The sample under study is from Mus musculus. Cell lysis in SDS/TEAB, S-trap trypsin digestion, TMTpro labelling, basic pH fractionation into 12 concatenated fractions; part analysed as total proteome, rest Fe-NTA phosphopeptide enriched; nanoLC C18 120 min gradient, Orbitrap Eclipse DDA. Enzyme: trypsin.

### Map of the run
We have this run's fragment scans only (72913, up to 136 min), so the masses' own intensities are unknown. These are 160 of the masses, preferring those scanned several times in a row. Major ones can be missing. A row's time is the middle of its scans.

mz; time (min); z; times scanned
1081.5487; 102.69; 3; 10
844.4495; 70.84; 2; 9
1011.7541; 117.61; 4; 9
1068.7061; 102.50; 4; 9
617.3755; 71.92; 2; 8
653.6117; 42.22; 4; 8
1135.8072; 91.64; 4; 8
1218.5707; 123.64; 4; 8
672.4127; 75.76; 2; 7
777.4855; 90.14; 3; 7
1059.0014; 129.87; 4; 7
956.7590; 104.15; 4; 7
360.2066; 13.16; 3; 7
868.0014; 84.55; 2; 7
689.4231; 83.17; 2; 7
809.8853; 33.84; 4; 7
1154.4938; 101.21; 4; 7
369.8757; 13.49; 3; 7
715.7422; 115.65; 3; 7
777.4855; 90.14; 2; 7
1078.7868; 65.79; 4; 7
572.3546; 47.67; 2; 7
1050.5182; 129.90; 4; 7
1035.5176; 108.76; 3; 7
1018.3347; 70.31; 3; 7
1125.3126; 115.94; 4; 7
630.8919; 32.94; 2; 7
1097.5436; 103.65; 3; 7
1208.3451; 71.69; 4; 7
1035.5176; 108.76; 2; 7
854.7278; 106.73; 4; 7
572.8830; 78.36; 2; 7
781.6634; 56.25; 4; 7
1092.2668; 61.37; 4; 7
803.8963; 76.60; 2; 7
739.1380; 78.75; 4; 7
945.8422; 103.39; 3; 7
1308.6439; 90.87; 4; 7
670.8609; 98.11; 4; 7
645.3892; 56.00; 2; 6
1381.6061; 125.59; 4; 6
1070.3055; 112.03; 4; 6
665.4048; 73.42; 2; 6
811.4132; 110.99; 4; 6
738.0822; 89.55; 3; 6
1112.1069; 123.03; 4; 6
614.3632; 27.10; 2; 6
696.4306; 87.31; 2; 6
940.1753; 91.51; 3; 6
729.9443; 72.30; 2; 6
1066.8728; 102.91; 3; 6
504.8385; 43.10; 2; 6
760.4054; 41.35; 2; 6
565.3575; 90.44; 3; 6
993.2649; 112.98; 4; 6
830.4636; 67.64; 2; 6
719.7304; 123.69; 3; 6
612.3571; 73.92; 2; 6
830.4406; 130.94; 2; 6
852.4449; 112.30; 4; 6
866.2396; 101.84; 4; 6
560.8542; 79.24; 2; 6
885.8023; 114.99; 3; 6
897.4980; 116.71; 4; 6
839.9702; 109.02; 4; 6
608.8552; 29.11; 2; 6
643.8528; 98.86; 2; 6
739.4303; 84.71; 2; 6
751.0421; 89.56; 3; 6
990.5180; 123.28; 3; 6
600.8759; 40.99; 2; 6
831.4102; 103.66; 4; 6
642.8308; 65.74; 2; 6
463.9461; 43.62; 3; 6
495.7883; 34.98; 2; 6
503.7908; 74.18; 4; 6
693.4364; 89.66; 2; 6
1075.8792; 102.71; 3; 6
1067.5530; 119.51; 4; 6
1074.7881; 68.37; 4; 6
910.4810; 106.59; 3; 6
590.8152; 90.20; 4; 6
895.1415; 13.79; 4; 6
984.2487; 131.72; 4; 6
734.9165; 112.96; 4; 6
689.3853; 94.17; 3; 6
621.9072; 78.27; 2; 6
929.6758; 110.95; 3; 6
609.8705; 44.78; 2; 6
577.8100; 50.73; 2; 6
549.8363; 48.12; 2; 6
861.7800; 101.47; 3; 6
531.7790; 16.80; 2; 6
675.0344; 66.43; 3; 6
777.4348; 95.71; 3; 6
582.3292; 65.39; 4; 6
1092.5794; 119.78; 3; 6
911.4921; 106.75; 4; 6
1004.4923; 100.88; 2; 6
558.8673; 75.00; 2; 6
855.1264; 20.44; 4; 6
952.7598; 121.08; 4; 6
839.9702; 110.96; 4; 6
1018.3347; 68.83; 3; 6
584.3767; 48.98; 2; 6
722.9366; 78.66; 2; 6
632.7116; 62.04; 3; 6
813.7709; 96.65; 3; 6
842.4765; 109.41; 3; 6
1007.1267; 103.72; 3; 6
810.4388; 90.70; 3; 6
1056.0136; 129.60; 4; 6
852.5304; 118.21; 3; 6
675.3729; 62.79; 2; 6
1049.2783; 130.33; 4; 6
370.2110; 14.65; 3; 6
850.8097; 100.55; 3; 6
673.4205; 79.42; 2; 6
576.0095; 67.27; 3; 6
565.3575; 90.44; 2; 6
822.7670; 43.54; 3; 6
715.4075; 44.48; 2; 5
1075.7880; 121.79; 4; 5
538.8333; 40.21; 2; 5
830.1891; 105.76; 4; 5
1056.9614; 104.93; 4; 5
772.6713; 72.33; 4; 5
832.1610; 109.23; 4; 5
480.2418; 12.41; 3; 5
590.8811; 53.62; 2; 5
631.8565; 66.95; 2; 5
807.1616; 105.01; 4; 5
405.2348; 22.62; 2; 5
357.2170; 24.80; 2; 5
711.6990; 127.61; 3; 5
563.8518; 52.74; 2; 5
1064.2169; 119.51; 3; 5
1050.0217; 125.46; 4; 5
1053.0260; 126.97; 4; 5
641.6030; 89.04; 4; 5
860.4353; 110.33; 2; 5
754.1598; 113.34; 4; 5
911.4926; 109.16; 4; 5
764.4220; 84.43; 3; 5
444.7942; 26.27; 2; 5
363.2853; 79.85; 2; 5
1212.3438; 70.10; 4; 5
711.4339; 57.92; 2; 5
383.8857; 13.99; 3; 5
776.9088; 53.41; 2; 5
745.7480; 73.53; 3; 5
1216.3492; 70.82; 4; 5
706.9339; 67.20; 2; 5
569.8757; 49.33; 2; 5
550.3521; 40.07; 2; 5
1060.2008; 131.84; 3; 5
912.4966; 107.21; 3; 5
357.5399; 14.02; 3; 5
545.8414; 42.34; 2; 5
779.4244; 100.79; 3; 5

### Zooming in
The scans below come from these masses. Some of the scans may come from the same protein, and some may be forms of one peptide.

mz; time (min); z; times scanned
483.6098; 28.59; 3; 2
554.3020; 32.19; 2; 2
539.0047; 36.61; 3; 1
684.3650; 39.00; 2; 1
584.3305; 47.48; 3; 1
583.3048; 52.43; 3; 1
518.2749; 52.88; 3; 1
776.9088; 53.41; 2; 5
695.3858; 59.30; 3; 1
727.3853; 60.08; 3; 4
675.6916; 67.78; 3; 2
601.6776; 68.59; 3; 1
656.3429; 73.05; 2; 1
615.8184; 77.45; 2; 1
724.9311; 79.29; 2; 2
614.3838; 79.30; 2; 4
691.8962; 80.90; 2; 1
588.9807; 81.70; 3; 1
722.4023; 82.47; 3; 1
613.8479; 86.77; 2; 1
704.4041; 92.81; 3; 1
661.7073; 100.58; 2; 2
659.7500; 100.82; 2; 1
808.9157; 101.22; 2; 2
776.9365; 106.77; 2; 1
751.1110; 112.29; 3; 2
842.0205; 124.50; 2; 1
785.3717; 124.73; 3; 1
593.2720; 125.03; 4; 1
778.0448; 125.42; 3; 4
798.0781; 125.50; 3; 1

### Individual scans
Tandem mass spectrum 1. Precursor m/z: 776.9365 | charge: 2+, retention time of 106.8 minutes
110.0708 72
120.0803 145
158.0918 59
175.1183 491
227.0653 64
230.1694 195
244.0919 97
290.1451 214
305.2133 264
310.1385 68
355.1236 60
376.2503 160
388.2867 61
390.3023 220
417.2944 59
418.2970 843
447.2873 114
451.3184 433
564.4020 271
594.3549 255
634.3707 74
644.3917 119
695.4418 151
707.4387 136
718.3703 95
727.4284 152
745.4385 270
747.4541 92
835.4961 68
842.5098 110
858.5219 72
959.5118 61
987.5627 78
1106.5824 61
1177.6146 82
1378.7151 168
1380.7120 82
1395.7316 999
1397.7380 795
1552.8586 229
Candidate peptides:
1. [TMTpro]-AAFLQSLVEDR (0.99)
Protein: Protein transport protein Sec24A (Sec24a, Q3U2P1)
Assigned peaks: 120.0803 (imm(F)), 158.0918 (y1-NH3), 175.1183 (y1), 290.1451 (y2), 305.2133 (tag ion), 376.2503 (b1), 447.2873 (b2), 594.3549 (b3), 707.4387 (b4), 718.3703 (y6), 835.4961 (b5), 959.5118 (y8), 1106.5824 (y9), 1177.6146 (y10), 1552.8586 (precursor)
Further peaks fit a co-eluting peptide: [TMTpro]-IPETLEEDQQFMLK[TMTpro], 3+, precursor 777.09. Ions: 451.3184 (y1), 564.4020 (y2), 644.3917 (b3), 695.4418 (y3), 745.4385 (b4), 842.5098 (y4), 858.5219 (b5), 987.5627 (b6)

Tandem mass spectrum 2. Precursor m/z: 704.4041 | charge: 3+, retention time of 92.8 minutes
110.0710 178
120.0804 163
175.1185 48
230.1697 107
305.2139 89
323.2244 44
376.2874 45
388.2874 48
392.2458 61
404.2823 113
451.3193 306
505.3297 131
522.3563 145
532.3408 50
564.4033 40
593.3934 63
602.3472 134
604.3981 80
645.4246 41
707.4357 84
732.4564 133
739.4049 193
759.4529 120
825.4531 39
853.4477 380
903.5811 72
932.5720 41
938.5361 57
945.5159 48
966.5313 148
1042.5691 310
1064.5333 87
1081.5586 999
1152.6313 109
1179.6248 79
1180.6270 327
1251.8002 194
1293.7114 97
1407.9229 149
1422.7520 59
Candidate peptides:
1. [TMTpro]-VTVQLSHPADMQLVLR (0.99)
Protein: Kinesin family member 13B (Kif13b, A0A286YCV9)
Assigned peaks: 110.0710 (imm(H)), 175.1185 (y1), 305.2139 (tag ion), 376.2874 (a1), 404.2823 (b1), 505.3297 (b2), 604.3981 (b3), 732.4564 (b4), 759.4529 (y6), 932.5720 (b6), 945.5159 (y8), 1042.5691 (y9), 1179.6248 (y10)

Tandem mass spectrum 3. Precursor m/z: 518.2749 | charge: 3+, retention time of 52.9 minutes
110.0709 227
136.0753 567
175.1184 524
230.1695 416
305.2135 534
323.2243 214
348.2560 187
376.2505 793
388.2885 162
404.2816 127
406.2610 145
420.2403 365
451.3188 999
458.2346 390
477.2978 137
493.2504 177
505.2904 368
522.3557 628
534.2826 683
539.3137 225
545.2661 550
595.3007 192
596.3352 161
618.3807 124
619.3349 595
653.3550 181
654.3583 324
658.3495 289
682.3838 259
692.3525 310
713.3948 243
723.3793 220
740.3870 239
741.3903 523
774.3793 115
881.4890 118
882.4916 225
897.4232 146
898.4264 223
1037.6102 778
Candidate peptides:
1. [TMTpro]-AYGGSMC[Carbamidomethyl]AK[TMTpro] (0.99)
Protein: Large ribosomal subunit protein eL34 (Rpl34, Q9D1R9)
Assigned peaks: 136.0753 (imm(Y)), 305.2135 (tag ion), 348.2560 (a1), 376.2505 (b1), 451.3188 (y1), 522.3557 (y2), 539.3137 (b2), 596.3352 (b3), 653.3550 (b4), 682.3838 (y3), 740.3870 (b5)

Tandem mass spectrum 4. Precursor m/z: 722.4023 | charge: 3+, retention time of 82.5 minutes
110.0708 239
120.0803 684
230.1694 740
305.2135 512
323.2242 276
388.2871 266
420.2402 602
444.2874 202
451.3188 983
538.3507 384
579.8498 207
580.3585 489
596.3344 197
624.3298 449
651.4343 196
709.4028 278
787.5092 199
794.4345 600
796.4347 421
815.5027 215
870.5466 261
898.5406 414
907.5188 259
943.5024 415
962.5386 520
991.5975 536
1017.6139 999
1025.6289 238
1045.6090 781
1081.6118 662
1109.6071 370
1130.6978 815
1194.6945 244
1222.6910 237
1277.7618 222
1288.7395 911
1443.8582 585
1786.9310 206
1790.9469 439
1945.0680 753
Candidate peptides:
1. [TMTpro]-RPVSAM[Oxidation]FIFSEEK[TMTpro] (0.99)
Protein: Nucleolar transcription factor 1 (Ubtf, P25976)
Assigned peaks: 120.0803 (imm(F)), 305.2135 (tag ion), 451.3188 (y1), 580.3585 (y2), 709.4028 (y3), 787.5092 (a5), 796.4347 (y4), 815.5027 (b5), 898.5406 (b6-CH4SO), 943.5024 (y5), 962.5386 (b6), 1045.6090 (b7-CH4SO), 1081.6118 (a7), 1109.6071 (b7), 1194.6945 (a8), 1222.6910 (b8)
Further peaks fit a co-eluting peptide: [TMTpro]-DGFVALSK[TMTpro], 2+, precursor 722.94. Ions: 538.3507 (y2), 624.3298 (b3), 651.4343 (y3), 794.4345 (b5), 907.5188 (b6), 1025.6289 (y7)

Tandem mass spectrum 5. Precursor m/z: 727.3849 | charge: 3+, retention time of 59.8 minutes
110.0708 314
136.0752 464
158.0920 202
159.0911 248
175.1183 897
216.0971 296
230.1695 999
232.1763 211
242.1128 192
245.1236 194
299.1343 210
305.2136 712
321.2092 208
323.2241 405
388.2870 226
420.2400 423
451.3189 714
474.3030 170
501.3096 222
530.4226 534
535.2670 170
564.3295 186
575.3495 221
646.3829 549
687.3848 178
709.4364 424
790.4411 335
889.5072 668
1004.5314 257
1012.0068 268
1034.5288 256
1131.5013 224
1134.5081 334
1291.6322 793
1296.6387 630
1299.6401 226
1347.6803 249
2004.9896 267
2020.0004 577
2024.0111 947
Candidate peptides:
1. [TMTpro]-GRWESQQDVSQTLVSR (0.90)
Protein: Kinesin family member 13B (Kif13b, A0A286YCV9)
Assigned peaks: 158.0920 (y1-NH3), 159.0911 (imm(W)), 175.1183 (y1), 245.1236 (y2-NH3), 305.2136 (tag ion), 474.3030 (y4), 501.3096 (b2-NH3), 575.3495 (y5), 687.3848 (b3-NH3), 790.4411 (y7), 889.5072 (y8), 1004.5314 (y9), 1291.6322 (b8), 1347.6803 (y12)

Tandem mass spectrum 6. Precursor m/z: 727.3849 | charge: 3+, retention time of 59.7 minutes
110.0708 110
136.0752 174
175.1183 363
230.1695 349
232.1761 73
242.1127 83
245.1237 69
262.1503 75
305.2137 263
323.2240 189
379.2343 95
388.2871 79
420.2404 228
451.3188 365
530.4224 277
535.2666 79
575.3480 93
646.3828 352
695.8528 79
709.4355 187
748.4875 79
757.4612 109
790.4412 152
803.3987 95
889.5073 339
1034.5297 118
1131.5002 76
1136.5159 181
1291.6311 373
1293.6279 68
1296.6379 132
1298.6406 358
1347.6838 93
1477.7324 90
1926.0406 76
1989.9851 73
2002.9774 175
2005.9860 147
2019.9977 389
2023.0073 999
The same precursor as scan 5 and at about the same time. The peaks in common include that scan's b8, y1, y5, y7, y8 and y12.
Candidate peptides:
1. [TMTpro]-GRWESQQDVSQTLVSR (0.90)
Protein: Kinesin family member 13B (Kif13b, A0A286YCV9)
Assigned peaks: 175.1183 (y1), 245.1237 (y2-NH3), 262.1503 (y2), 305.2137 (tag ion), 575.3480 (y5), 695.8528 (b9++), 790.4412 (y7), 803.3987 (b11++), 889.5073 (y8), 1291.6311 (b8), 1347.6838 (y12), 1477.7324 (b10)

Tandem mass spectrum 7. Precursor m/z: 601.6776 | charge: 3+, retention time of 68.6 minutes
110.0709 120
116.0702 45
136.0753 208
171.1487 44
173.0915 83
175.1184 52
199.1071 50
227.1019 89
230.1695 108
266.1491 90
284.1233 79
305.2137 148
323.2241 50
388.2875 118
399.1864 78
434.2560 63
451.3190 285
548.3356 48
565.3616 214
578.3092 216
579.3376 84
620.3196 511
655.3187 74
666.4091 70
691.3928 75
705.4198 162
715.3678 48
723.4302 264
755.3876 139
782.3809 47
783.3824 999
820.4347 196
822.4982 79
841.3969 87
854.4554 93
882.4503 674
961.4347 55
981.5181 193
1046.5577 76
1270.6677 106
Candidate peptides:
1. [TMTpro]-EGEYVVVGTNK[TMTpro] (0.99)
Protein: Kinesin family member 13B (Kif13b, A0A286YCV9)
Assigned peaks: 136.0753 (imm(Y)), 305.2137 (tag ion), 434.2560 (b1), 451.3190 (y1), 548.3356 (y2-NH3), 565.3616 (y2), 620.3196 (b3), 666.4091 (y3), 705.4198 (y4-H2O), 723.4302 (y4), 755.3876 (a4), 783.3824 (b4), 822.4982 (y5), 854.4554 (a5), 882.4503 (b5), 981.5181 (b6)
Further peaks fit a co-eluting peptide: [TMTpro]-SADHMDWPYGYR, 3+, precursor 601.28. Ions: 175.1184 (y1), 578.3092 (b3), 655.3187 (y5), 715.3678 (b4), 841.3969 (y6), 961.4347 (b6)

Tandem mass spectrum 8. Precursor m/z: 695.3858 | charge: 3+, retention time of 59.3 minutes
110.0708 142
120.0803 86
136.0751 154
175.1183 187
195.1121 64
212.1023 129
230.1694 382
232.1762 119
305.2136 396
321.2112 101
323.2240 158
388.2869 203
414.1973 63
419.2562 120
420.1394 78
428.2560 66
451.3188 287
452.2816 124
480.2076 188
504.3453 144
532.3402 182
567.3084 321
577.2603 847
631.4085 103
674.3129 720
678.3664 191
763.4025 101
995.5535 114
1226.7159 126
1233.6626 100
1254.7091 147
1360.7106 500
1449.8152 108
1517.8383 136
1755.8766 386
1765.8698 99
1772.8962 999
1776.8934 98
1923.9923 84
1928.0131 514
Candidate peptides:
1. [TMTpro]-FDGRPTK[TMTpro]PPPNSY (0.85)
Protein: Nucleolar transcription factor 1 (Ubtf, P25976)
Assigned peaks: 120.0803 (imm(F)), 136.0751 (imm(Y)), 305.2136 (tag ion), 452.2816 (b1), 480.2076 (y4), 567.3084 (b2), 577.2603 (y5), 631.4085 (internal PTK[TMTpro]), 674.3129 (y6), 763.4025 (b4-NH3), 1517.8383 (y11)

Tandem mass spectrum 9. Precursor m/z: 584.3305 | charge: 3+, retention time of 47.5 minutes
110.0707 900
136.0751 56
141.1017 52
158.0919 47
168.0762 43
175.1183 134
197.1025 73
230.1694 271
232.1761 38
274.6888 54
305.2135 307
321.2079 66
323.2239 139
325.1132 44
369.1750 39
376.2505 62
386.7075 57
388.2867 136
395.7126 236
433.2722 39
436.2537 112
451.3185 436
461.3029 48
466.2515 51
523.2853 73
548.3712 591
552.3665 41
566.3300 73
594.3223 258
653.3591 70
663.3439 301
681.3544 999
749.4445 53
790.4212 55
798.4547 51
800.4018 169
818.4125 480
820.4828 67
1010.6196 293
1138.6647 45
Candidate peptides:
1. [TMTpro]-MSASHIASNPK[TMTpro] (0.99)
Protein: ER membrane protein complex subunit 2 (Emc2, Q9CRD2)
Assigned peaks: 110.0707 (imm(H)), 274.6888 (y2++), 305.2135 (tag ion), 436.2537 (b1), 451.3185 (y1), 466.2515 (b6++), 523.2853 (b2), 548.3712 (y2), 566.3300 (a3), 594.3223 (b3), 653.3591 (a4), 663.3439 (b4-H2O), 681.3544 (b4), 749.4445 (y4), 790.4212 (a5), 800.4018 (b5-H2O), 818.4125 (b5), 820.4828 (y5)

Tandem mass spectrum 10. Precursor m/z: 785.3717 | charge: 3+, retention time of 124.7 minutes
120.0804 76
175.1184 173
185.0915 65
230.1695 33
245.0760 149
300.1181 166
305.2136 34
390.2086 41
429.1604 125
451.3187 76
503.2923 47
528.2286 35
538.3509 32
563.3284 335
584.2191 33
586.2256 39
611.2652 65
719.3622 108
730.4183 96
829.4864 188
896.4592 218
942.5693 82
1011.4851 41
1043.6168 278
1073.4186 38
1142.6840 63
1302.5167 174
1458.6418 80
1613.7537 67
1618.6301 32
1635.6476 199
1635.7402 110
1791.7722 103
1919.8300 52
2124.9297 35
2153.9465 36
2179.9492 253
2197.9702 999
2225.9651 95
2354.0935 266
Candidate peptides:
1. [TMTpro]-GQNDLMGTAEDFADQFLR with a sodium ion in place of a proton (+21.982 Da) (unlocalised) (0.40)
Protein: Surfeit locus protein 4 (Surf4, Q64310), if the peptide is right
Assigned peaks: 120.0804 (imm(F)), 175.1184 (y1), 305.2136 (tag ion), 563.3284 (y4), 719.3622 (b4), 896.4592 (y7), 1011.4851 (y8), 1458.6418 (b11), 1635.7402 (y14), 1791.7722 (b14), 1919.8300 (b15), 2354.0935 (precursor)

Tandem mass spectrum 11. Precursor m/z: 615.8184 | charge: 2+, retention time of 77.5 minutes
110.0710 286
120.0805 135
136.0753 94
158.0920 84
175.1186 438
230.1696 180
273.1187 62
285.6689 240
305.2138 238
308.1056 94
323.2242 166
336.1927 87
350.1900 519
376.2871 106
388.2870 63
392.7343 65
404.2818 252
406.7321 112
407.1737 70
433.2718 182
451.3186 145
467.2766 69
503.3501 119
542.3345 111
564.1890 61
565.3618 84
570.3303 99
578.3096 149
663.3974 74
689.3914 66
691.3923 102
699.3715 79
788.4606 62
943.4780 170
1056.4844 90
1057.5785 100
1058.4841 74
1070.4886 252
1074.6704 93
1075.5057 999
Candidate peptides:
1. [TMTpro]-VVFC[Carbamidomethyl]MDR (0.95)
Protein: DnaJ homolog subfamily C member 7 (Dnajc7, Q9QYI3)
Assigned peaks: 120.0805 (imm(F)), 158.0920 (y1-NH3), 175.1186 (y1), 273.1187 (y2-NH3), 305.2138 (tag ion), 376.2871 (a1), 404.2818 (b1), 503.3501 (b2), 564.1890 (y4-NH3)

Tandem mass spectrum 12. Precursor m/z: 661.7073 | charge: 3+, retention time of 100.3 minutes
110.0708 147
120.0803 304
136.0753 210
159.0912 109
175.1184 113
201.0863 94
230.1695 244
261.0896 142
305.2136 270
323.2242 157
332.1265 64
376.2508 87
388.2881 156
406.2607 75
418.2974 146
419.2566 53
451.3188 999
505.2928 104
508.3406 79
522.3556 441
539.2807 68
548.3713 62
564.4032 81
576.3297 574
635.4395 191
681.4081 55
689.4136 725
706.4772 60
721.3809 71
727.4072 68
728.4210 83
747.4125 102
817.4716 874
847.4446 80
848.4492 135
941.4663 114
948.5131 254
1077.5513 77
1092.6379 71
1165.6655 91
Candidate peptides:
1. [TMTpro]-AEALQMEAEALAK[TMTpro] (0.99)
Protein: Phosphatidylinositol 4-phosphate 3-kinase C2 domain-containing subunit alpha (Pik3c2a, Q61194)
Assigned peaks: 201.0863 (internal EA), 261.0896 (internal ME), 305.2136 (tag ion), 332.1265 (internal MEA), 376.2508 (b1), 451.3188 (y1), 505.2928 (b2), 522.3556 (y2), 576.3297 (b3), 635.4395 (y3), 689.4136 (b4), 706.4772 (y4), 817.4716 (b5), 948.5131 (b6), 1077.5513 (b7)

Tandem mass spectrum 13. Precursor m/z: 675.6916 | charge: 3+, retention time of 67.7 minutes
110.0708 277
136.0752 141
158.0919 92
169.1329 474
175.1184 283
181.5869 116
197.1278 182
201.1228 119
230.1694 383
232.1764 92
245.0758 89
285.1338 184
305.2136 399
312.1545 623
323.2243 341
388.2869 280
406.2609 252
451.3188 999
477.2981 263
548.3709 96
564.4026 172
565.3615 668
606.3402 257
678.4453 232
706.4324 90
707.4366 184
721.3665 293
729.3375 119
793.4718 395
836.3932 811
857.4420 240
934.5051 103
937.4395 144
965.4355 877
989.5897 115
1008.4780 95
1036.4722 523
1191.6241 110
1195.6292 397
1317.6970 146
Candidate peptides:
1. [TMTpro]-TAEDDEAPVDLNK[TMTpro] (0.99)
Protein: Phosphatidylinositol 4-phosphate 3-kinase C2 domain-containing subunit alpha (Pik3c2a, Q61194)
Assigned peaks: 169.1329 (internal PV-CO), 197.1278 (internal PV), 245.0758 (internal ED), 305.2136 (tag ion), 312.1545 (internal PVD), 406.2609 (b1), 451.3188 (y1), 477.2981 (b2), 565.3615 (y2), 606.3402 (b3), 678.4453 (y3), 721.3665 (b4), 793.4718 (y4), 836.3932 (b5), 937.4395 (a6), 965.4355 (b6), 989.5897 (y6), 1008.4780 (a7), 1036.4722 (b7)

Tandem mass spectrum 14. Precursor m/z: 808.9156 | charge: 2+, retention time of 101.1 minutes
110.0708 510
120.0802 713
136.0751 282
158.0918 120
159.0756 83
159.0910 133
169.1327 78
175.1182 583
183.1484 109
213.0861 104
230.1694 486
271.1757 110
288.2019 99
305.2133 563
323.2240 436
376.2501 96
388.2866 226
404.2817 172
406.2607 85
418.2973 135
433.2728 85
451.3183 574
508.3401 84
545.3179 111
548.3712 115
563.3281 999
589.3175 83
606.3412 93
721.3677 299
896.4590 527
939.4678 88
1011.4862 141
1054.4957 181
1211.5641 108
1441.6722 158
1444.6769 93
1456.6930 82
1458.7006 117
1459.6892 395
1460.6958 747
Candidate peptides:
1. [TMTpro]-TAEDFADQFLR (0.99)
Protein: Surfeit locus protein 4 (Surf4, Q64310)
Assigned peaks: 120.0802 (imm(F)), 158.0918 (y1-NH3), 175.1182 (y1), 271.1757 (y2-NH3), 288.2019 (y2), 305.2133 (tag ion), 406.2607 (b1), 545.3179 (y4-H2O), 563.3281 (y4), 606.3412 (b3), 721.3677 (b4), 896.4590 (y7), 939.4678 (b6), 1011.4862 (y8), 1054.4957 (b7), 1211.5641 (y10)

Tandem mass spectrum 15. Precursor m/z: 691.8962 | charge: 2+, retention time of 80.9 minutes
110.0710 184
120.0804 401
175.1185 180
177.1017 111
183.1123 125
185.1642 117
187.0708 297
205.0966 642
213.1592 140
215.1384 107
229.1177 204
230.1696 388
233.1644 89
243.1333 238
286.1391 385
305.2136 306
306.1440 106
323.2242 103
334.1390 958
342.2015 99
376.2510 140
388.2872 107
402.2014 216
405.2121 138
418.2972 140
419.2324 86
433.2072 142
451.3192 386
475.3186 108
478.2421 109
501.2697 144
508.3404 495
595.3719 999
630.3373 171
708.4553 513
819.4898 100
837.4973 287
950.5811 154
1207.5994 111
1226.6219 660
Candidate peptides:
1. FGEVLEISGK[TMTpro] (0.99)
Protein: Phosducin-like protein 3 (Pdcl3, Q8BVF2)
Assigned peaks: 120.0804 (imm(F)), 177.1017 (a2), 185.1642 (internal VL-CO), 187.0708 (internal GE), 205.0966 (b2), 213.1592 (internal VL), 215.1384 (internal LE-CO), 229.1177 (internal EV), 243.1333 (internal LE), 286.1391 (internal GEV), 305.2136 (tag ion), 306.1440 (a3), 334.1390 (b3), 342.2015 (internal EVL), 405.2121 (a4), 433.2072 (b4), 451.3192 (y1), 508.3404 (y2), 595.3719 (y3), 708.4553 (y4), 819.4898 (y5-H2O), 837.4973 (y5), 950.5811 (y6)

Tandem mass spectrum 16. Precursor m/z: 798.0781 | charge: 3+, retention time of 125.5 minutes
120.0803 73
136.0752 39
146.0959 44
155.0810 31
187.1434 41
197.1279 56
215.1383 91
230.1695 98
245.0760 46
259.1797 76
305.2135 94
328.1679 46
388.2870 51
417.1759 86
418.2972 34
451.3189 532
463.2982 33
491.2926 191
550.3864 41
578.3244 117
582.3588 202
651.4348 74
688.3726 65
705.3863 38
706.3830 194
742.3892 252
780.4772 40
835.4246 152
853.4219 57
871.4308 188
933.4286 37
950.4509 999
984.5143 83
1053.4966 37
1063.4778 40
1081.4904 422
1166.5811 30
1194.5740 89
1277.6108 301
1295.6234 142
Candidate peptides:
1. [TMTpro]-WSQEDMLTLLEC[Carbamidomethyl]MK[TMTpro] (0.99)
Protein: Nucleolar transcription factor 1 (Ubtf, P25976)
Assigned peaks: 187.1434 (internal LT-CO), 197.1279 (internal LT-H2O), 215.1383 (internal LT), 245.0760 (internal ED), 305.2135 (tag ion), 451.3189 (y1), 463.2982 (a1), 491.2926 (b1), 578.3244 (b2), 582.3588 (y2), 688.3726 (b3-H2O), 706.3830 (b3), 742.3892 (y3), 835.4246 (b4), 853.4219 (y4-H2O), 871.4308 (y4), 933.4286 (b5-NH3), 950.4509 (b5), 984.5143 (y5), 1053.4966 (a6), 1063.4778 (b6-H2O), 1081.4904 (b6), 1166.5811 (a7), 1194.5740 (b7), 1277.6108 (b8-H2O), 1295.6234 (b8)

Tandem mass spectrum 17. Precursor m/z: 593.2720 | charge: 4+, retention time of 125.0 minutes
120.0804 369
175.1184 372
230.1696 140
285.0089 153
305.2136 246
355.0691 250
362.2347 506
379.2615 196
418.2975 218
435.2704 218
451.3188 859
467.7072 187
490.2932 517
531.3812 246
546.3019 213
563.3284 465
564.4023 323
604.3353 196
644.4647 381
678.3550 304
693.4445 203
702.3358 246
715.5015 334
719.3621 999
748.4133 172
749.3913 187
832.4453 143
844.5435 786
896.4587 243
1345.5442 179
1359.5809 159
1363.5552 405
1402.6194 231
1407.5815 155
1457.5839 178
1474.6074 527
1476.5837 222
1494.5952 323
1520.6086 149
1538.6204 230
Against scan 14, this peptide measures about 753.24 Da heavier. Shared peaks include scan 14's y1, y4 and y7. Moved by the same mass: that scan's b4 to 1474.6074 (b11 here).
Candidate peptides:
1. [TMTpro]-GQNDLMGTAEDFADQFLR and a calcium ion in place of two protons (+37.947 Da), position not fixed by the fragments (0.90)
Protein: Surfeit locus protein 4 (Surf4, Q64310)
Assigned peaks: 120.0804 (imm(F)), 175.1184 (y1), 305.2136 (tag ion), 362.2347 (b1), 435.2704 (y3), 490.2932 (b2), 546.3019 (y4-NH3), 563.3284 (y4), 604.3353 (b3), 678.3550 (y5), 702.3358 (b4-NH3), 719.3621 (b4), 749.3913 (y6), 832.4453 (b5), 896.4587 (y7), 1407.5815 (y12), 1457.5839 (b11-NH3), 1474.6074 (b11), 1520.6086 (y13-H2O), 1538.6204 (y13)

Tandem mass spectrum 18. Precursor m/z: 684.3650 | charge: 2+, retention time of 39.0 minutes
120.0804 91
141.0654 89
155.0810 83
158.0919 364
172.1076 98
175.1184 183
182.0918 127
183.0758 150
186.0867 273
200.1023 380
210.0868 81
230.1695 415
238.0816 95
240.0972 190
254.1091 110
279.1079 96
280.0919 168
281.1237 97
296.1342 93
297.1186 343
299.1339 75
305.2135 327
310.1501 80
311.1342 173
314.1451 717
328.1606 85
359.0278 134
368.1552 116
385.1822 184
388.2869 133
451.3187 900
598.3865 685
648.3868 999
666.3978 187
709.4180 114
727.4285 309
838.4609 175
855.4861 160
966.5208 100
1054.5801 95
Candidate peptides:
1. NAQAQQEFK[TMTpro] (0.99)
Protein: DnaJ homolog subfamily C member 7 (Dnajc7, Q9QYI3)
Assigned peaks: 120.0804 (imm(F)), 158.0919 (a2), 172.1076 (internal AQ-CO), 186.0867 (b2), 200.1023 (internal AQ), 296.1342 (b3-H2O), 297.1186 (b3-NH3), 305.2135 (tag ion), 314.1451 (b3), 328.1606 (internal QAQ), 368.1552 (b4-NH3), 385.1822 (b4), 451.3187 (y1), 598.3865 (y2), 709.4180 (y3-H2O), 727.4285 (y3), 838.4609 (y4-NH3), 855.4861 (y4), 966.5208 (y5-NH3), 1054.5801 (y6)

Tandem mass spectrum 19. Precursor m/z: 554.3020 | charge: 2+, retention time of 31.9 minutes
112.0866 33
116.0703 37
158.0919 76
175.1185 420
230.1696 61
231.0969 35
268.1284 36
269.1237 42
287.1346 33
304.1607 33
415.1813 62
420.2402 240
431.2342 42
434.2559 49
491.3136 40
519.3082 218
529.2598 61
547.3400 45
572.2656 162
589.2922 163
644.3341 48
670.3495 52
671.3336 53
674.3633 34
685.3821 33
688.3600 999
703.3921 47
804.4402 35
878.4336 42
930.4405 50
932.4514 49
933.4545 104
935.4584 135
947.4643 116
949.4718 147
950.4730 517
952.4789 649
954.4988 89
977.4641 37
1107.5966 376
Candidate peptides:
1. [TMTpro]-DVPSTER (0.99)
Protein: Nucleolar transcription factor 1 (Ubtf, P25976)
Assigned peaks: 112.0866 (imm(R-NH3)), 158.0919 (y1-NH3), 175.1185 (y1), 231.0969 (internal TE), 287.1346 (y2-NH3), 304.1607 (y2), 415.1813 (internal PSTE), 420.2402 (b1), 491.3136 (a2), 519.3082 (b2), 572.2656 (y5-NH3), 589.2922 (y5), 670.3495 (y6-H2O), 671.3336 (y6-NH3), 685.3821 (b4-H2O), 688.3600 (y6), 703.3921 (b4), 804.4402 (b5), 1107.5966 (precursor)

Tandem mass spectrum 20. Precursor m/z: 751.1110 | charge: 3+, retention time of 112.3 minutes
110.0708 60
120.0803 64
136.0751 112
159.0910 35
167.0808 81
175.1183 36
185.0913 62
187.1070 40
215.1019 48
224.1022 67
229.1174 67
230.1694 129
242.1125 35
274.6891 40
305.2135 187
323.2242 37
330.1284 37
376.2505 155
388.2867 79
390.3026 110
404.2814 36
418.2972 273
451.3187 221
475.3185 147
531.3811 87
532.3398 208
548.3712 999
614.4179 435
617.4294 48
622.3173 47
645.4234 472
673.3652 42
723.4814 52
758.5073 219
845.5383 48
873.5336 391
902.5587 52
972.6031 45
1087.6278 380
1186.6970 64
Candidate peptides:
1. [TMTpro]-AVGLLDVDVYGPSIPK[TMTpro] (0.99)
Protein: Iron-sulfur cluster transfer protein NUBPL (Nubpl, Q9CWD8)
Assigned peaks: 136.0751 (imm(Y)), 167.0808 (internal PS-H2O), 185.0913 (internal PS), 187.1070 (internal DV-CO), 215.1019 (internal DV), 224.1022 (internal GPS-H2O), 229.1174 (internal LD), 242.1125 (internal GPS), 274.6891 (y2++), 305.2135 (tag ion), 330.1284 (internal DVD), 376.2505 (b1), 451.3187 (y1), 475.3185 (b2), 532.3398 (b3), 548.3712 (y2), 617.4294 (a4), 645.4234 (b4), 758.5073 (b5), 845.5383 (y5), 873.5336 (b6), 902.5587 (y6), 972.6031 (b7), 1087.6278 (b8), 1186.6970 (b9)

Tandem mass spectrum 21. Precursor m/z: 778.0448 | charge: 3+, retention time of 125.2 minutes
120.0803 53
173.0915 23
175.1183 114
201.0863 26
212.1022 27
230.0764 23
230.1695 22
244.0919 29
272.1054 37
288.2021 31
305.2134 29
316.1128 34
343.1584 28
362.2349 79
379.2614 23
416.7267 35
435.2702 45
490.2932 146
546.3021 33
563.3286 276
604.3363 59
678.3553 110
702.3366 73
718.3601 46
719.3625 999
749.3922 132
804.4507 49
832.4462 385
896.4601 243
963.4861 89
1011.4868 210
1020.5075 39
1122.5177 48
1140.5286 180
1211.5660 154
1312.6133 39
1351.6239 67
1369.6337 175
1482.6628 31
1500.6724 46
Relative to scan 17, the neutral mass is about 37.95 Da lighter. Recurring here: scan 17's b4, b5, y1, y3, y4, y5, y6 and y7. Moved by the same mass: that scan's y12 to 1369.6337, y13 to 1500.6724.
Candidate peptides:
1. [TMTpro]-GQNDLMGTAEDFADQFLR (0.99)
Protein: Surfeit locus protein 4 (Surf4, Q64310)
Assigned peaks: 120.0803 (imm(F)), 173.0915 (internal TA), 175.1183 (y1), 201.0863 (internal AE), 230.0764 (internal ND), 244.0919 (internal DQ), 288.2021 (y2), 305.2134 (tag ion), 316.1128 (internal AED), 343.1584 (internal NDL), 362.2349 (b1), 435.2702 (y3), 490.2932 (b2), 546.3021 (y4-NH3), 563.3286 (y4), 604.3363 (b3), 678.3553 (y5), 702.3366 (b4-NH3), 719.3625 (b4), 749.3922 (y6), 804.4507 (a5), 832.4462 (b5), 896.4601 (y7), 963.4861 (b6), 1011.4868 (y8), 1020.5075 (b7), 1122.5177 (y9-H2O), 1140.5286 (y9), 1211.5660 (y10), 1312.6133 (y11), 1351.6239 (y12-H2O), 1369.6337 (y12), 1482.6628 (y13-H2O), 1500.6724 (y13)

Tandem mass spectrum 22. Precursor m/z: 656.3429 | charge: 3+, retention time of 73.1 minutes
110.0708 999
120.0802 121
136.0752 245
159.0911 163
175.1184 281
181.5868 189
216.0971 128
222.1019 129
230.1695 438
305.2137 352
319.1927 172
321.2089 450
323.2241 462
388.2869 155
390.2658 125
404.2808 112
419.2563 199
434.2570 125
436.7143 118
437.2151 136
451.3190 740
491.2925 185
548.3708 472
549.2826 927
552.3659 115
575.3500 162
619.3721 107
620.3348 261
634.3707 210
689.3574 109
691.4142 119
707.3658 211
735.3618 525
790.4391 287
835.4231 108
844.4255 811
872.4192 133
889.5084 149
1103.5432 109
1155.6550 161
Against scan 5, the neutral mass is about 213.13 Da lighter. Shared peaks include scan 5's y1, y5, y7 and y8.
Candidate peptides:
1. [TMTpro]-WESQQDVSQTLVSR (0.99)
Protein: Kinesin family member 13B (Kif13b, A0A286YCV9)
Assigned peaks: 159.0911 (imm(W)), 175.1184 (y1), 305.2137 (tag ion), 491.2925 (b1), 575.3500 (y5), 620.3348 (b2), 689.3574 (b3-H2O), 707.3658 (b3), 790.4391 (y7), 835.4231 (b4), 889.5084 (y8)

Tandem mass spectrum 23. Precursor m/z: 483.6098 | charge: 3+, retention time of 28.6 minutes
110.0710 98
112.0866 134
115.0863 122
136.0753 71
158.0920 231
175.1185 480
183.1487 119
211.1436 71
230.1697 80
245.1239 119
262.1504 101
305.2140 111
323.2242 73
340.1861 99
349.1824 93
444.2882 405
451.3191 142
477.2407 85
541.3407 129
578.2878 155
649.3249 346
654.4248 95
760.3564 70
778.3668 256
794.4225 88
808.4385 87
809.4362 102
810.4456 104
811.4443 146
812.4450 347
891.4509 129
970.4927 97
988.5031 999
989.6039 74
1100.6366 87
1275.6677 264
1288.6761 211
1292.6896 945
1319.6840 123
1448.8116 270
Candidate peptides:
1. [TMTpro]-RPLEATQSSR (0.99)
Protein: E3 ubiquitin-protein ligase CBL (Cbl, P22682)
Assigned peaks: 112.0866 (imm(R-NH3)), 158.0920 (y1-NH3), 175.1185 (y1), 183.1487 (internal PL-CO), 211.1436 (internal PL), 245.1239 (y2-NH3), 262.1504 (y2), 305.2140 (tag ion), 340.1861 (internal PLE), 349.1824 (y3), 477.2407 (y4), 541.3407 (b2-NH3), 578.2878 (y5), 649.3249 (y6), 654.4248 (b3-NH3), 760.3564 (y7-H2O), 778.3668 (y7), 891.4509 (y8), 970.4927 (y9-H2O), 988.5031 (y9), 1100.6366 (b7), 1448.8116 (precursor)

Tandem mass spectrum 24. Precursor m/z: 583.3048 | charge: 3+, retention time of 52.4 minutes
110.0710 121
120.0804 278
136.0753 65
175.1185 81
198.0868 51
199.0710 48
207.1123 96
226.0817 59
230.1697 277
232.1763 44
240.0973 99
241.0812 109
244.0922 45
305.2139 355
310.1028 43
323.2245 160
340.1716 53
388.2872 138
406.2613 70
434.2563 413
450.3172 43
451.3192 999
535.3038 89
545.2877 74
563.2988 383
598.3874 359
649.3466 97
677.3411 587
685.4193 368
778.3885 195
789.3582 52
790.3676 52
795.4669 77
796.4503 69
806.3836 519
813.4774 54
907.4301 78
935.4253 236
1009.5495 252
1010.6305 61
Candidate peptides:
1. [TMTpro]-EENEEQSFK[TMTpro] (0.99)
Protein: Kinesin family member 13B (Kif13b, A0A286YCV9)
Assigned peaks: 120.0804 (imm(F)), 226.0817 (internal EN-H2O), 244.0922 (internal EN), 305.2139 (tag ion), 406.2613 (a1), 434.2563 (b1), 451.3192 (y1), 535.3038 (a2), 545.2877 (b2-H2O), 563.2988 (b2), 598.3874 (y2), 649.3466 (a3), 677.3411 (b3), 685.4193 (y3), 778.3885 (a4), 789.3582 (b4-NH3), 790.3676 (b4-NH3 isotope), 795.4669 (y4-H2O), 796.4503 (y4-NH3), 806.3836 (b4), 813.4774 (y4), 907.4301 (a5), 935.4253 (b5)

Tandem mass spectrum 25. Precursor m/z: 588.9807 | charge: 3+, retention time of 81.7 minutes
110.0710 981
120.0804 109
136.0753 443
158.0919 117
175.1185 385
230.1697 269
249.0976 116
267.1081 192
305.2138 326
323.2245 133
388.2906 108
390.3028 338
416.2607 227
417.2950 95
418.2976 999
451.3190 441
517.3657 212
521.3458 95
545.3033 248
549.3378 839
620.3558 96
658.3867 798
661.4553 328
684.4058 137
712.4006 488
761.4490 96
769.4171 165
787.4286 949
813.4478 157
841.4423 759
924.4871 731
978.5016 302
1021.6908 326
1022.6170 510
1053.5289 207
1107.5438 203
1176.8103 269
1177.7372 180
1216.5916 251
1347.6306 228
Candidate peptides:
1. [TMTpro]-LMYEHELEQLR (0.99)
Protein: Kinesin family member 13B (Kif13b, A0A286YCV9)
Assigned peaks: 110.0710 (imm(H)), 136.0753 (imm(Y)), 158.0919 (y1-NH3), 175.1185 (y1), 249.0976 (internal EH-H2O), 267.1081 (internal EH), 305.2138 (tag ion), 390.3028 (a1), 416.2607 (y3), 418.2976 (b1), 521.3458 (a2), 545.3033 (y4), 549.3378 (b2), 658.3867 (y5), 684.4058 (a3), 712.4006 (b3), 769.4171 (y6-H2O), 787.4286 (y6), 813.4478 (a4), 841.4423 (b4), 924.4871 (y7), 978.5016 (b5), 1053.5289 (y8), 1107.5438 (b6), 1216.5916 (y9), 1347.6306 (y10)

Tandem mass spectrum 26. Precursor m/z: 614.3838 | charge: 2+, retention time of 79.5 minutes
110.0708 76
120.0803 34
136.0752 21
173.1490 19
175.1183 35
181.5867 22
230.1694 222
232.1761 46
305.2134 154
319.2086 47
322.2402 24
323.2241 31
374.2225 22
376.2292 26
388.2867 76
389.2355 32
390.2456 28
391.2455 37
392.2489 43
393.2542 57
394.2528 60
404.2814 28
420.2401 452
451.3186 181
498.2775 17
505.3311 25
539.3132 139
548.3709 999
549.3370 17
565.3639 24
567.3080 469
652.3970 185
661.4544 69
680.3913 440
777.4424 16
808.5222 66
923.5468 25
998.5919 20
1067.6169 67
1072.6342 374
Candidate peptides: no peptide assigned

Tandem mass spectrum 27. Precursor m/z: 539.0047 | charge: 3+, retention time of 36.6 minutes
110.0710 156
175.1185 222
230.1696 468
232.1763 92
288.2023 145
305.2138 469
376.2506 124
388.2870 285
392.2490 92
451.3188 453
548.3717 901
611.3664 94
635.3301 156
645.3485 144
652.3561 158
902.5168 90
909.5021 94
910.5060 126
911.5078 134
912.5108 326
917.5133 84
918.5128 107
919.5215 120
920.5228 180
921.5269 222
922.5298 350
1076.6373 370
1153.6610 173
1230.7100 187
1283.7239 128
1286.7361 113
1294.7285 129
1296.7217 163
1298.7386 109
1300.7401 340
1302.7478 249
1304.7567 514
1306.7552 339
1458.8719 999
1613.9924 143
Candidate peptides:
1. [TMTpro]-GGSEK[TMTpro]PK[TMTpro] (0.98)
Protein: Nucleolar transcription factor 1 (Ubtf, P25976)
Assigned peaks: 305.2138 (tag ion), 451.3188 (y1), 548.3717 (y2), 635.3301 (b4)

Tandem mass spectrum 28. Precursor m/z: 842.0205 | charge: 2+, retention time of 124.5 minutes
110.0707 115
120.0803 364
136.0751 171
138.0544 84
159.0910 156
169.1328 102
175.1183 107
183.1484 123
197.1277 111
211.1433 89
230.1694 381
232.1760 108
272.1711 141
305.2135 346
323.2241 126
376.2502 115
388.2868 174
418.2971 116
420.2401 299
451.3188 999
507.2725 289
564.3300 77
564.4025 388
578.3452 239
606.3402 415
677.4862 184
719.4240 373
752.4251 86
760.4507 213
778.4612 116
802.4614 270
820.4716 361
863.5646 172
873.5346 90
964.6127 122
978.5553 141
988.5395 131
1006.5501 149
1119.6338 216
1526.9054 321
Candidate peptides:
1. [TMTpro]-DSVLTWLLK[TMTpro] (0.99)
Protein: Kinesin family member 13B (Kif13b, A0A286YCV9) (or a close relative)
Assigned peaks: 159.0910 (imm(W)), 305.2135 (tag ion), 420.2401 (b1), 451.3188 (y1), 507.2725 (b2), 564.4025 (y2), 578.3452 (a3), 606.3402 (b3), 677.4862 (y3), 719.4240 (b4), 802.4614 (b5-H2O), 820.4716 (b5), 863.5646 (y4), 964.6127 (y5), 978.5553 (a6), 988.5395 (b6-H2O), 1006.5501 (b6), 1119.6338 (b7)

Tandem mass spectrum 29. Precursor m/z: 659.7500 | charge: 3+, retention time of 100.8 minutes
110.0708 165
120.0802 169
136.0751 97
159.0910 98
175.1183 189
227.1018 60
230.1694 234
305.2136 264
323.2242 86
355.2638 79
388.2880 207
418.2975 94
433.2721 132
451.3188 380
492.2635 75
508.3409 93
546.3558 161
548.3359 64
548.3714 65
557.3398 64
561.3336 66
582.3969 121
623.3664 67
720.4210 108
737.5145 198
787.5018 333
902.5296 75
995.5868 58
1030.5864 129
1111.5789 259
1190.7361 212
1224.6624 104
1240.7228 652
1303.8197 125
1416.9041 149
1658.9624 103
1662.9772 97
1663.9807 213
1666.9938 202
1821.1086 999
Candidate peptides:
1. [TMTpro]-K[TMTpro]PIQDLLLSSVR (0.99)
Protein: Phosducin-like protein 3 (Pdcl3, Q8BVF2)
Assigned peaks: 175.1183 (y1), 305.2136 (tag ion), 561.3336 (y5), 737.5145 (b1), 787.5018 (y7), 902.5296 (y8), 1030.5864 (y9), 1190.7361 (b5), 1240.7228 (y11), 1303.8197 (b6), 1416.9041 (b7)

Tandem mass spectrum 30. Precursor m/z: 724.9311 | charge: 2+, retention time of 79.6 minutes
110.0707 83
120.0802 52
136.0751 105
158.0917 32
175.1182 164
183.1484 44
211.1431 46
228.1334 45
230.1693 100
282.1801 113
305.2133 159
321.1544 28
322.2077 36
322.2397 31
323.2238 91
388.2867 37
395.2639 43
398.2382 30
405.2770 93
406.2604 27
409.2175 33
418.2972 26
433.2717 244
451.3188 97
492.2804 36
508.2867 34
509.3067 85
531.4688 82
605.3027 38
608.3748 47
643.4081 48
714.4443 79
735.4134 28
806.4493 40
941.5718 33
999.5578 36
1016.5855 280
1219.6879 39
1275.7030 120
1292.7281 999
Candidate peptides:
1. [TMTpro]-QPLALNVAYR (0.99)
Protein: Interleukin enhancer-binding factor 2 (Ilf2, Q9CXY6)
Assigned peaks: 136.0751 (imm(Y)), 158.0917 (y1-NH3), 175.1182 (y1), 282.1801 (internal PLA), 305.2133 (tag ion), 321.1544 (y2-NH3), 395.2639 (internal PLAL), 398.2382 (internal ALNV), 405.2770 (a1), 409.2175 (y3), 433.2717 (b1), 508.2867 (y4), 509.3067 (internal PLALN), 605.3027 (y5-NH3), 608.3748 (internal PLALNV), 643.4081 (b3), 714.4443 (b4), 735.4134 (y6), 806.4493 (y7), 941.5718 (b6), 999.5578 (y9-NH3), 1016.5855 (y9)

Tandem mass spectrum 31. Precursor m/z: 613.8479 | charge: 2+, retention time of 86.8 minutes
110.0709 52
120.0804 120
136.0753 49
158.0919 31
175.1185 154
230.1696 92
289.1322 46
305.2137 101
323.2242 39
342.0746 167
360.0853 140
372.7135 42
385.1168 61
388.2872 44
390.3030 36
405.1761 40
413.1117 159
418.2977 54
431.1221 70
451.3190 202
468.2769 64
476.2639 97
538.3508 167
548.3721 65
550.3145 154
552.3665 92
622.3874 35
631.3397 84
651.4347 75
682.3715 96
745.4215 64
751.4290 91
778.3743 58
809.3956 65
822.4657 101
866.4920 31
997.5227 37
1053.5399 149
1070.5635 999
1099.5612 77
Candidate peptides:
1. [TMTpro]-IGFEAVMR (0.99)
Protein: Protein transport protein Sec24A (Sec24a, Q3U2P1)
Assigned peaks: 120.0804 (imm(F)), 158.0919 (y1-NH3), 175.1185 (y1), 289.1322 (y2-NH3), 305.2137 (tag ion), 390.3030 (a1), 418.2977 (b1), 476.2639 (y4), 622.3874 (b3), 751.4290 (b4), 809.3956 (y7), 822.4657 (b5)

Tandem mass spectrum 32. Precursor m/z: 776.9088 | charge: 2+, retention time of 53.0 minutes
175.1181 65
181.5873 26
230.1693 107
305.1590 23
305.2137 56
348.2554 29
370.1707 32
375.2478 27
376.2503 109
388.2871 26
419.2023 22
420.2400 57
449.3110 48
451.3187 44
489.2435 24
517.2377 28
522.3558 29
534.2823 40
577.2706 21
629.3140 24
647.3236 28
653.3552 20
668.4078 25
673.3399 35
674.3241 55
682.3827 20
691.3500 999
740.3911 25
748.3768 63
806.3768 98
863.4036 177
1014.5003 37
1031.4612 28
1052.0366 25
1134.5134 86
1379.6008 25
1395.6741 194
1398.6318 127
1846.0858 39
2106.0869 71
The same neutral mass as scan 3, at another charge and at about the same time. Recurring here: scan 3's b1, b4, b5, y1, y2 and y3.
Candidate peptides:
1. [TMTpro]-AYGGSMC[Carbamidomethyl]AK[TMTpro] (0.90)
Protein: Large ribosomal subunit protein eL34 (Rpl34, Q9D1R9)
Assigned peaks: 305.2137 (tag ion), 348.2554 (a1), 376.2503 (b1), 451.3187 (y1), 522.3558 (y2), 653.3552 (b4), 682.3827 (y3), 740.3911 (b5), 1014.5003 (y7), 1031.4612 (b7)

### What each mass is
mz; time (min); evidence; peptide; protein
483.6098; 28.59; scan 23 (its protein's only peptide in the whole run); [TMTpro]-RPLEATQSSR; Cbl (rests on one peptide)
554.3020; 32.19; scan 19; [TMTpro]-DVPSTER; Ubtf
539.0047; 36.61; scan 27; [TMTpro]-GGSEK[TMTpro]PK[TMTpro]; Ubtf
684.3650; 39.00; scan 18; NAQAQQEFK[TMTpro]; Dnajc7
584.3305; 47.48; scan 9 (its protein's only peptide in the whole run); [TMTpro]-MSASHIASNPK[TMTpro]; Emc2 (rests on one peptide)
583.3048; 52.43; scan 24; [TMTpro]-EENEEQSFK[TMTpro]; Kif13b
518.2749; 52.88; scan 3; [TMTpro]-AYGGSMC[Carbamidomethyl]AK[TMTpro]; Rpl34
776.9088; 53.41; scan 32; [TMTpro]-AYGGSMC[Carbamidomethyl]AK[TMTpro]; Rpl34
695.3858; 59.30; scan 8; [TMTpro]-FDGRPTK[TMTpro]PPPNSY; Ubtf
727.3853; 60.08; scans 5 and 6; [TMTpro]-GRWESQQDVSQTLVSR; Kif13b
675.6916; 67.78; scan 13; [TMTpro]-TAEDDEAPVDLNK[TMTpro]; Pik3c2a
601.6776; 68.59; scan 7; [TMTpro]-EGEYVVVGTNK[TMTpro]; Kif13b
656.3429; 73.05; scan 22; [TMTpro]-WESQQDVSQTLVSR; Kif13b
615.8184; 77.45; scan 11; [TMTpro]-VVFC[Carbamidomethyl]MDR; Dnajc7
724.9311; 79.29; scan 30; [TMTpro]-QPLALNVAYR; Ilf2
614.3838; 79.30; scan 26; unassigned; -
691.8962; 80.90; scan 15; FGEVLEISGK[TMTpro]; Pdcl3
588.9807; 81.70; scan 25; [TMTpro]-LMYEHELEQLR; Kif13b
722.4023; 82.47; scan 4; [TMTpro]-RPVSAM[Oxidation]FIFSEEK[TMTpro]; Ubtf
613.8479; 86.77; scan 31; [TMTpro]-IGFEAVMR; Sec24a
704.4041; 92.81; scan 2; [TMTpro]-VTVQLSHPADMQLVLR; Kif13b
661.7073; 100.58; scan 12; [TMTpro]-AEALQMEAEALAK[TMTpro]; Pik3c2a
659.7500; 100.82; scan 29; [TMTpro]-K[TMTpro]PIQDLLLSSVR; Pdcl3
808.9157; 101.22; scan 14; [TMTpro]-TAEDFADQFLR; Surf4
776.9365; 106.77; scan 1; [TMTpro]-AAFLQSLVEDR; Sec24a
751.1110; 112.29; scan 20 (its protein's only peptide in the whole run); [TMTpro]-AVGLLDVDVYGPSIPK[TMTpro]; Nubpl (rests on one peptide)
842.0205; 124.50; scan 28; [TMTpro]-DSVLTWLLK[TMTpro]; Kif13b (or a close relative)
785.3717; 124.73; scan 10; [TMTpro]-GQNDLMGTAEDFADQFLR with a sodium ion in place of a proton (+21.982 Da) (unlocalised) (only a guess); Surf4, if the peptide is right
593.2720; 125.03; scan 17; [TMTpro]-GQNDLMGTAEDFADQFLR with a calcium ion in place of two protons (+37.947 Da) (unlocalised); Surf4
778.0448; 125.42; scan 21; [TMTpro]-GQNDLMGTAEDFADQFLR; Surf4
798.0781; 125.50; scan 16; [TMTpro]-WSQEDMLTLLEC[Carbamidomethyl]MK[TMTpro]; Ubtf

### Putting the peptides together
- Scans 1 and 31: 2 peptides of Protein transport protein Sec24A (Sec24a, Q3U2P1). These scans cover residues 740-747 and 1060-1070 of its 1090 residues.
- Scans 2, 5, 6, 7, 22, 24, 25 and 28: 7 peptides of Kinesin family member 13B (Kif13b, A0A286YCV9). These scans cover residues 137-145, 307-315, 631-641, 1252-1267, 1405-1420 and 1723-1733 of its 1847 residues. 1 of the peptides could also come from a close relative.
- Scans 4, 8, 16, 19 and 27: 5 peptides of Nucleolar transcription factor 1 (Ubtf, P25976). These scans cover residues 22-35, 293-305, 318-324 and 402-421 of its 765 residues.
- Scans 11 and 18: 2 peptides of DnaJ homolog subfamily C member 7 (Dnajc7, Q9QYI3). These scans cover residues 129-137 and 161-167 of its 494 residues.
- Scans 12 and 13: 2 peptides of Phosphatidylinositol 4-phosphate 3-kinase C2 domain-containing subunit alpha (Pik3c2a, Q61194). These scans cover residues 29-41 and 521-533 of its 1686 residues.
- Scans 14, 17 and 21: 2 peptides of Surfeit locus protein 4 (Surf4, Q64310). These scans cover residues 2-19 of its 269 residues. Scan 10 may belong here too.
- Scans 15 and 29: 2 peptides of Phosducin-like protein 3 (Pdcl3, Q8BVF2). These scans cover residues 92-101 and 215-226 of its 240 residues.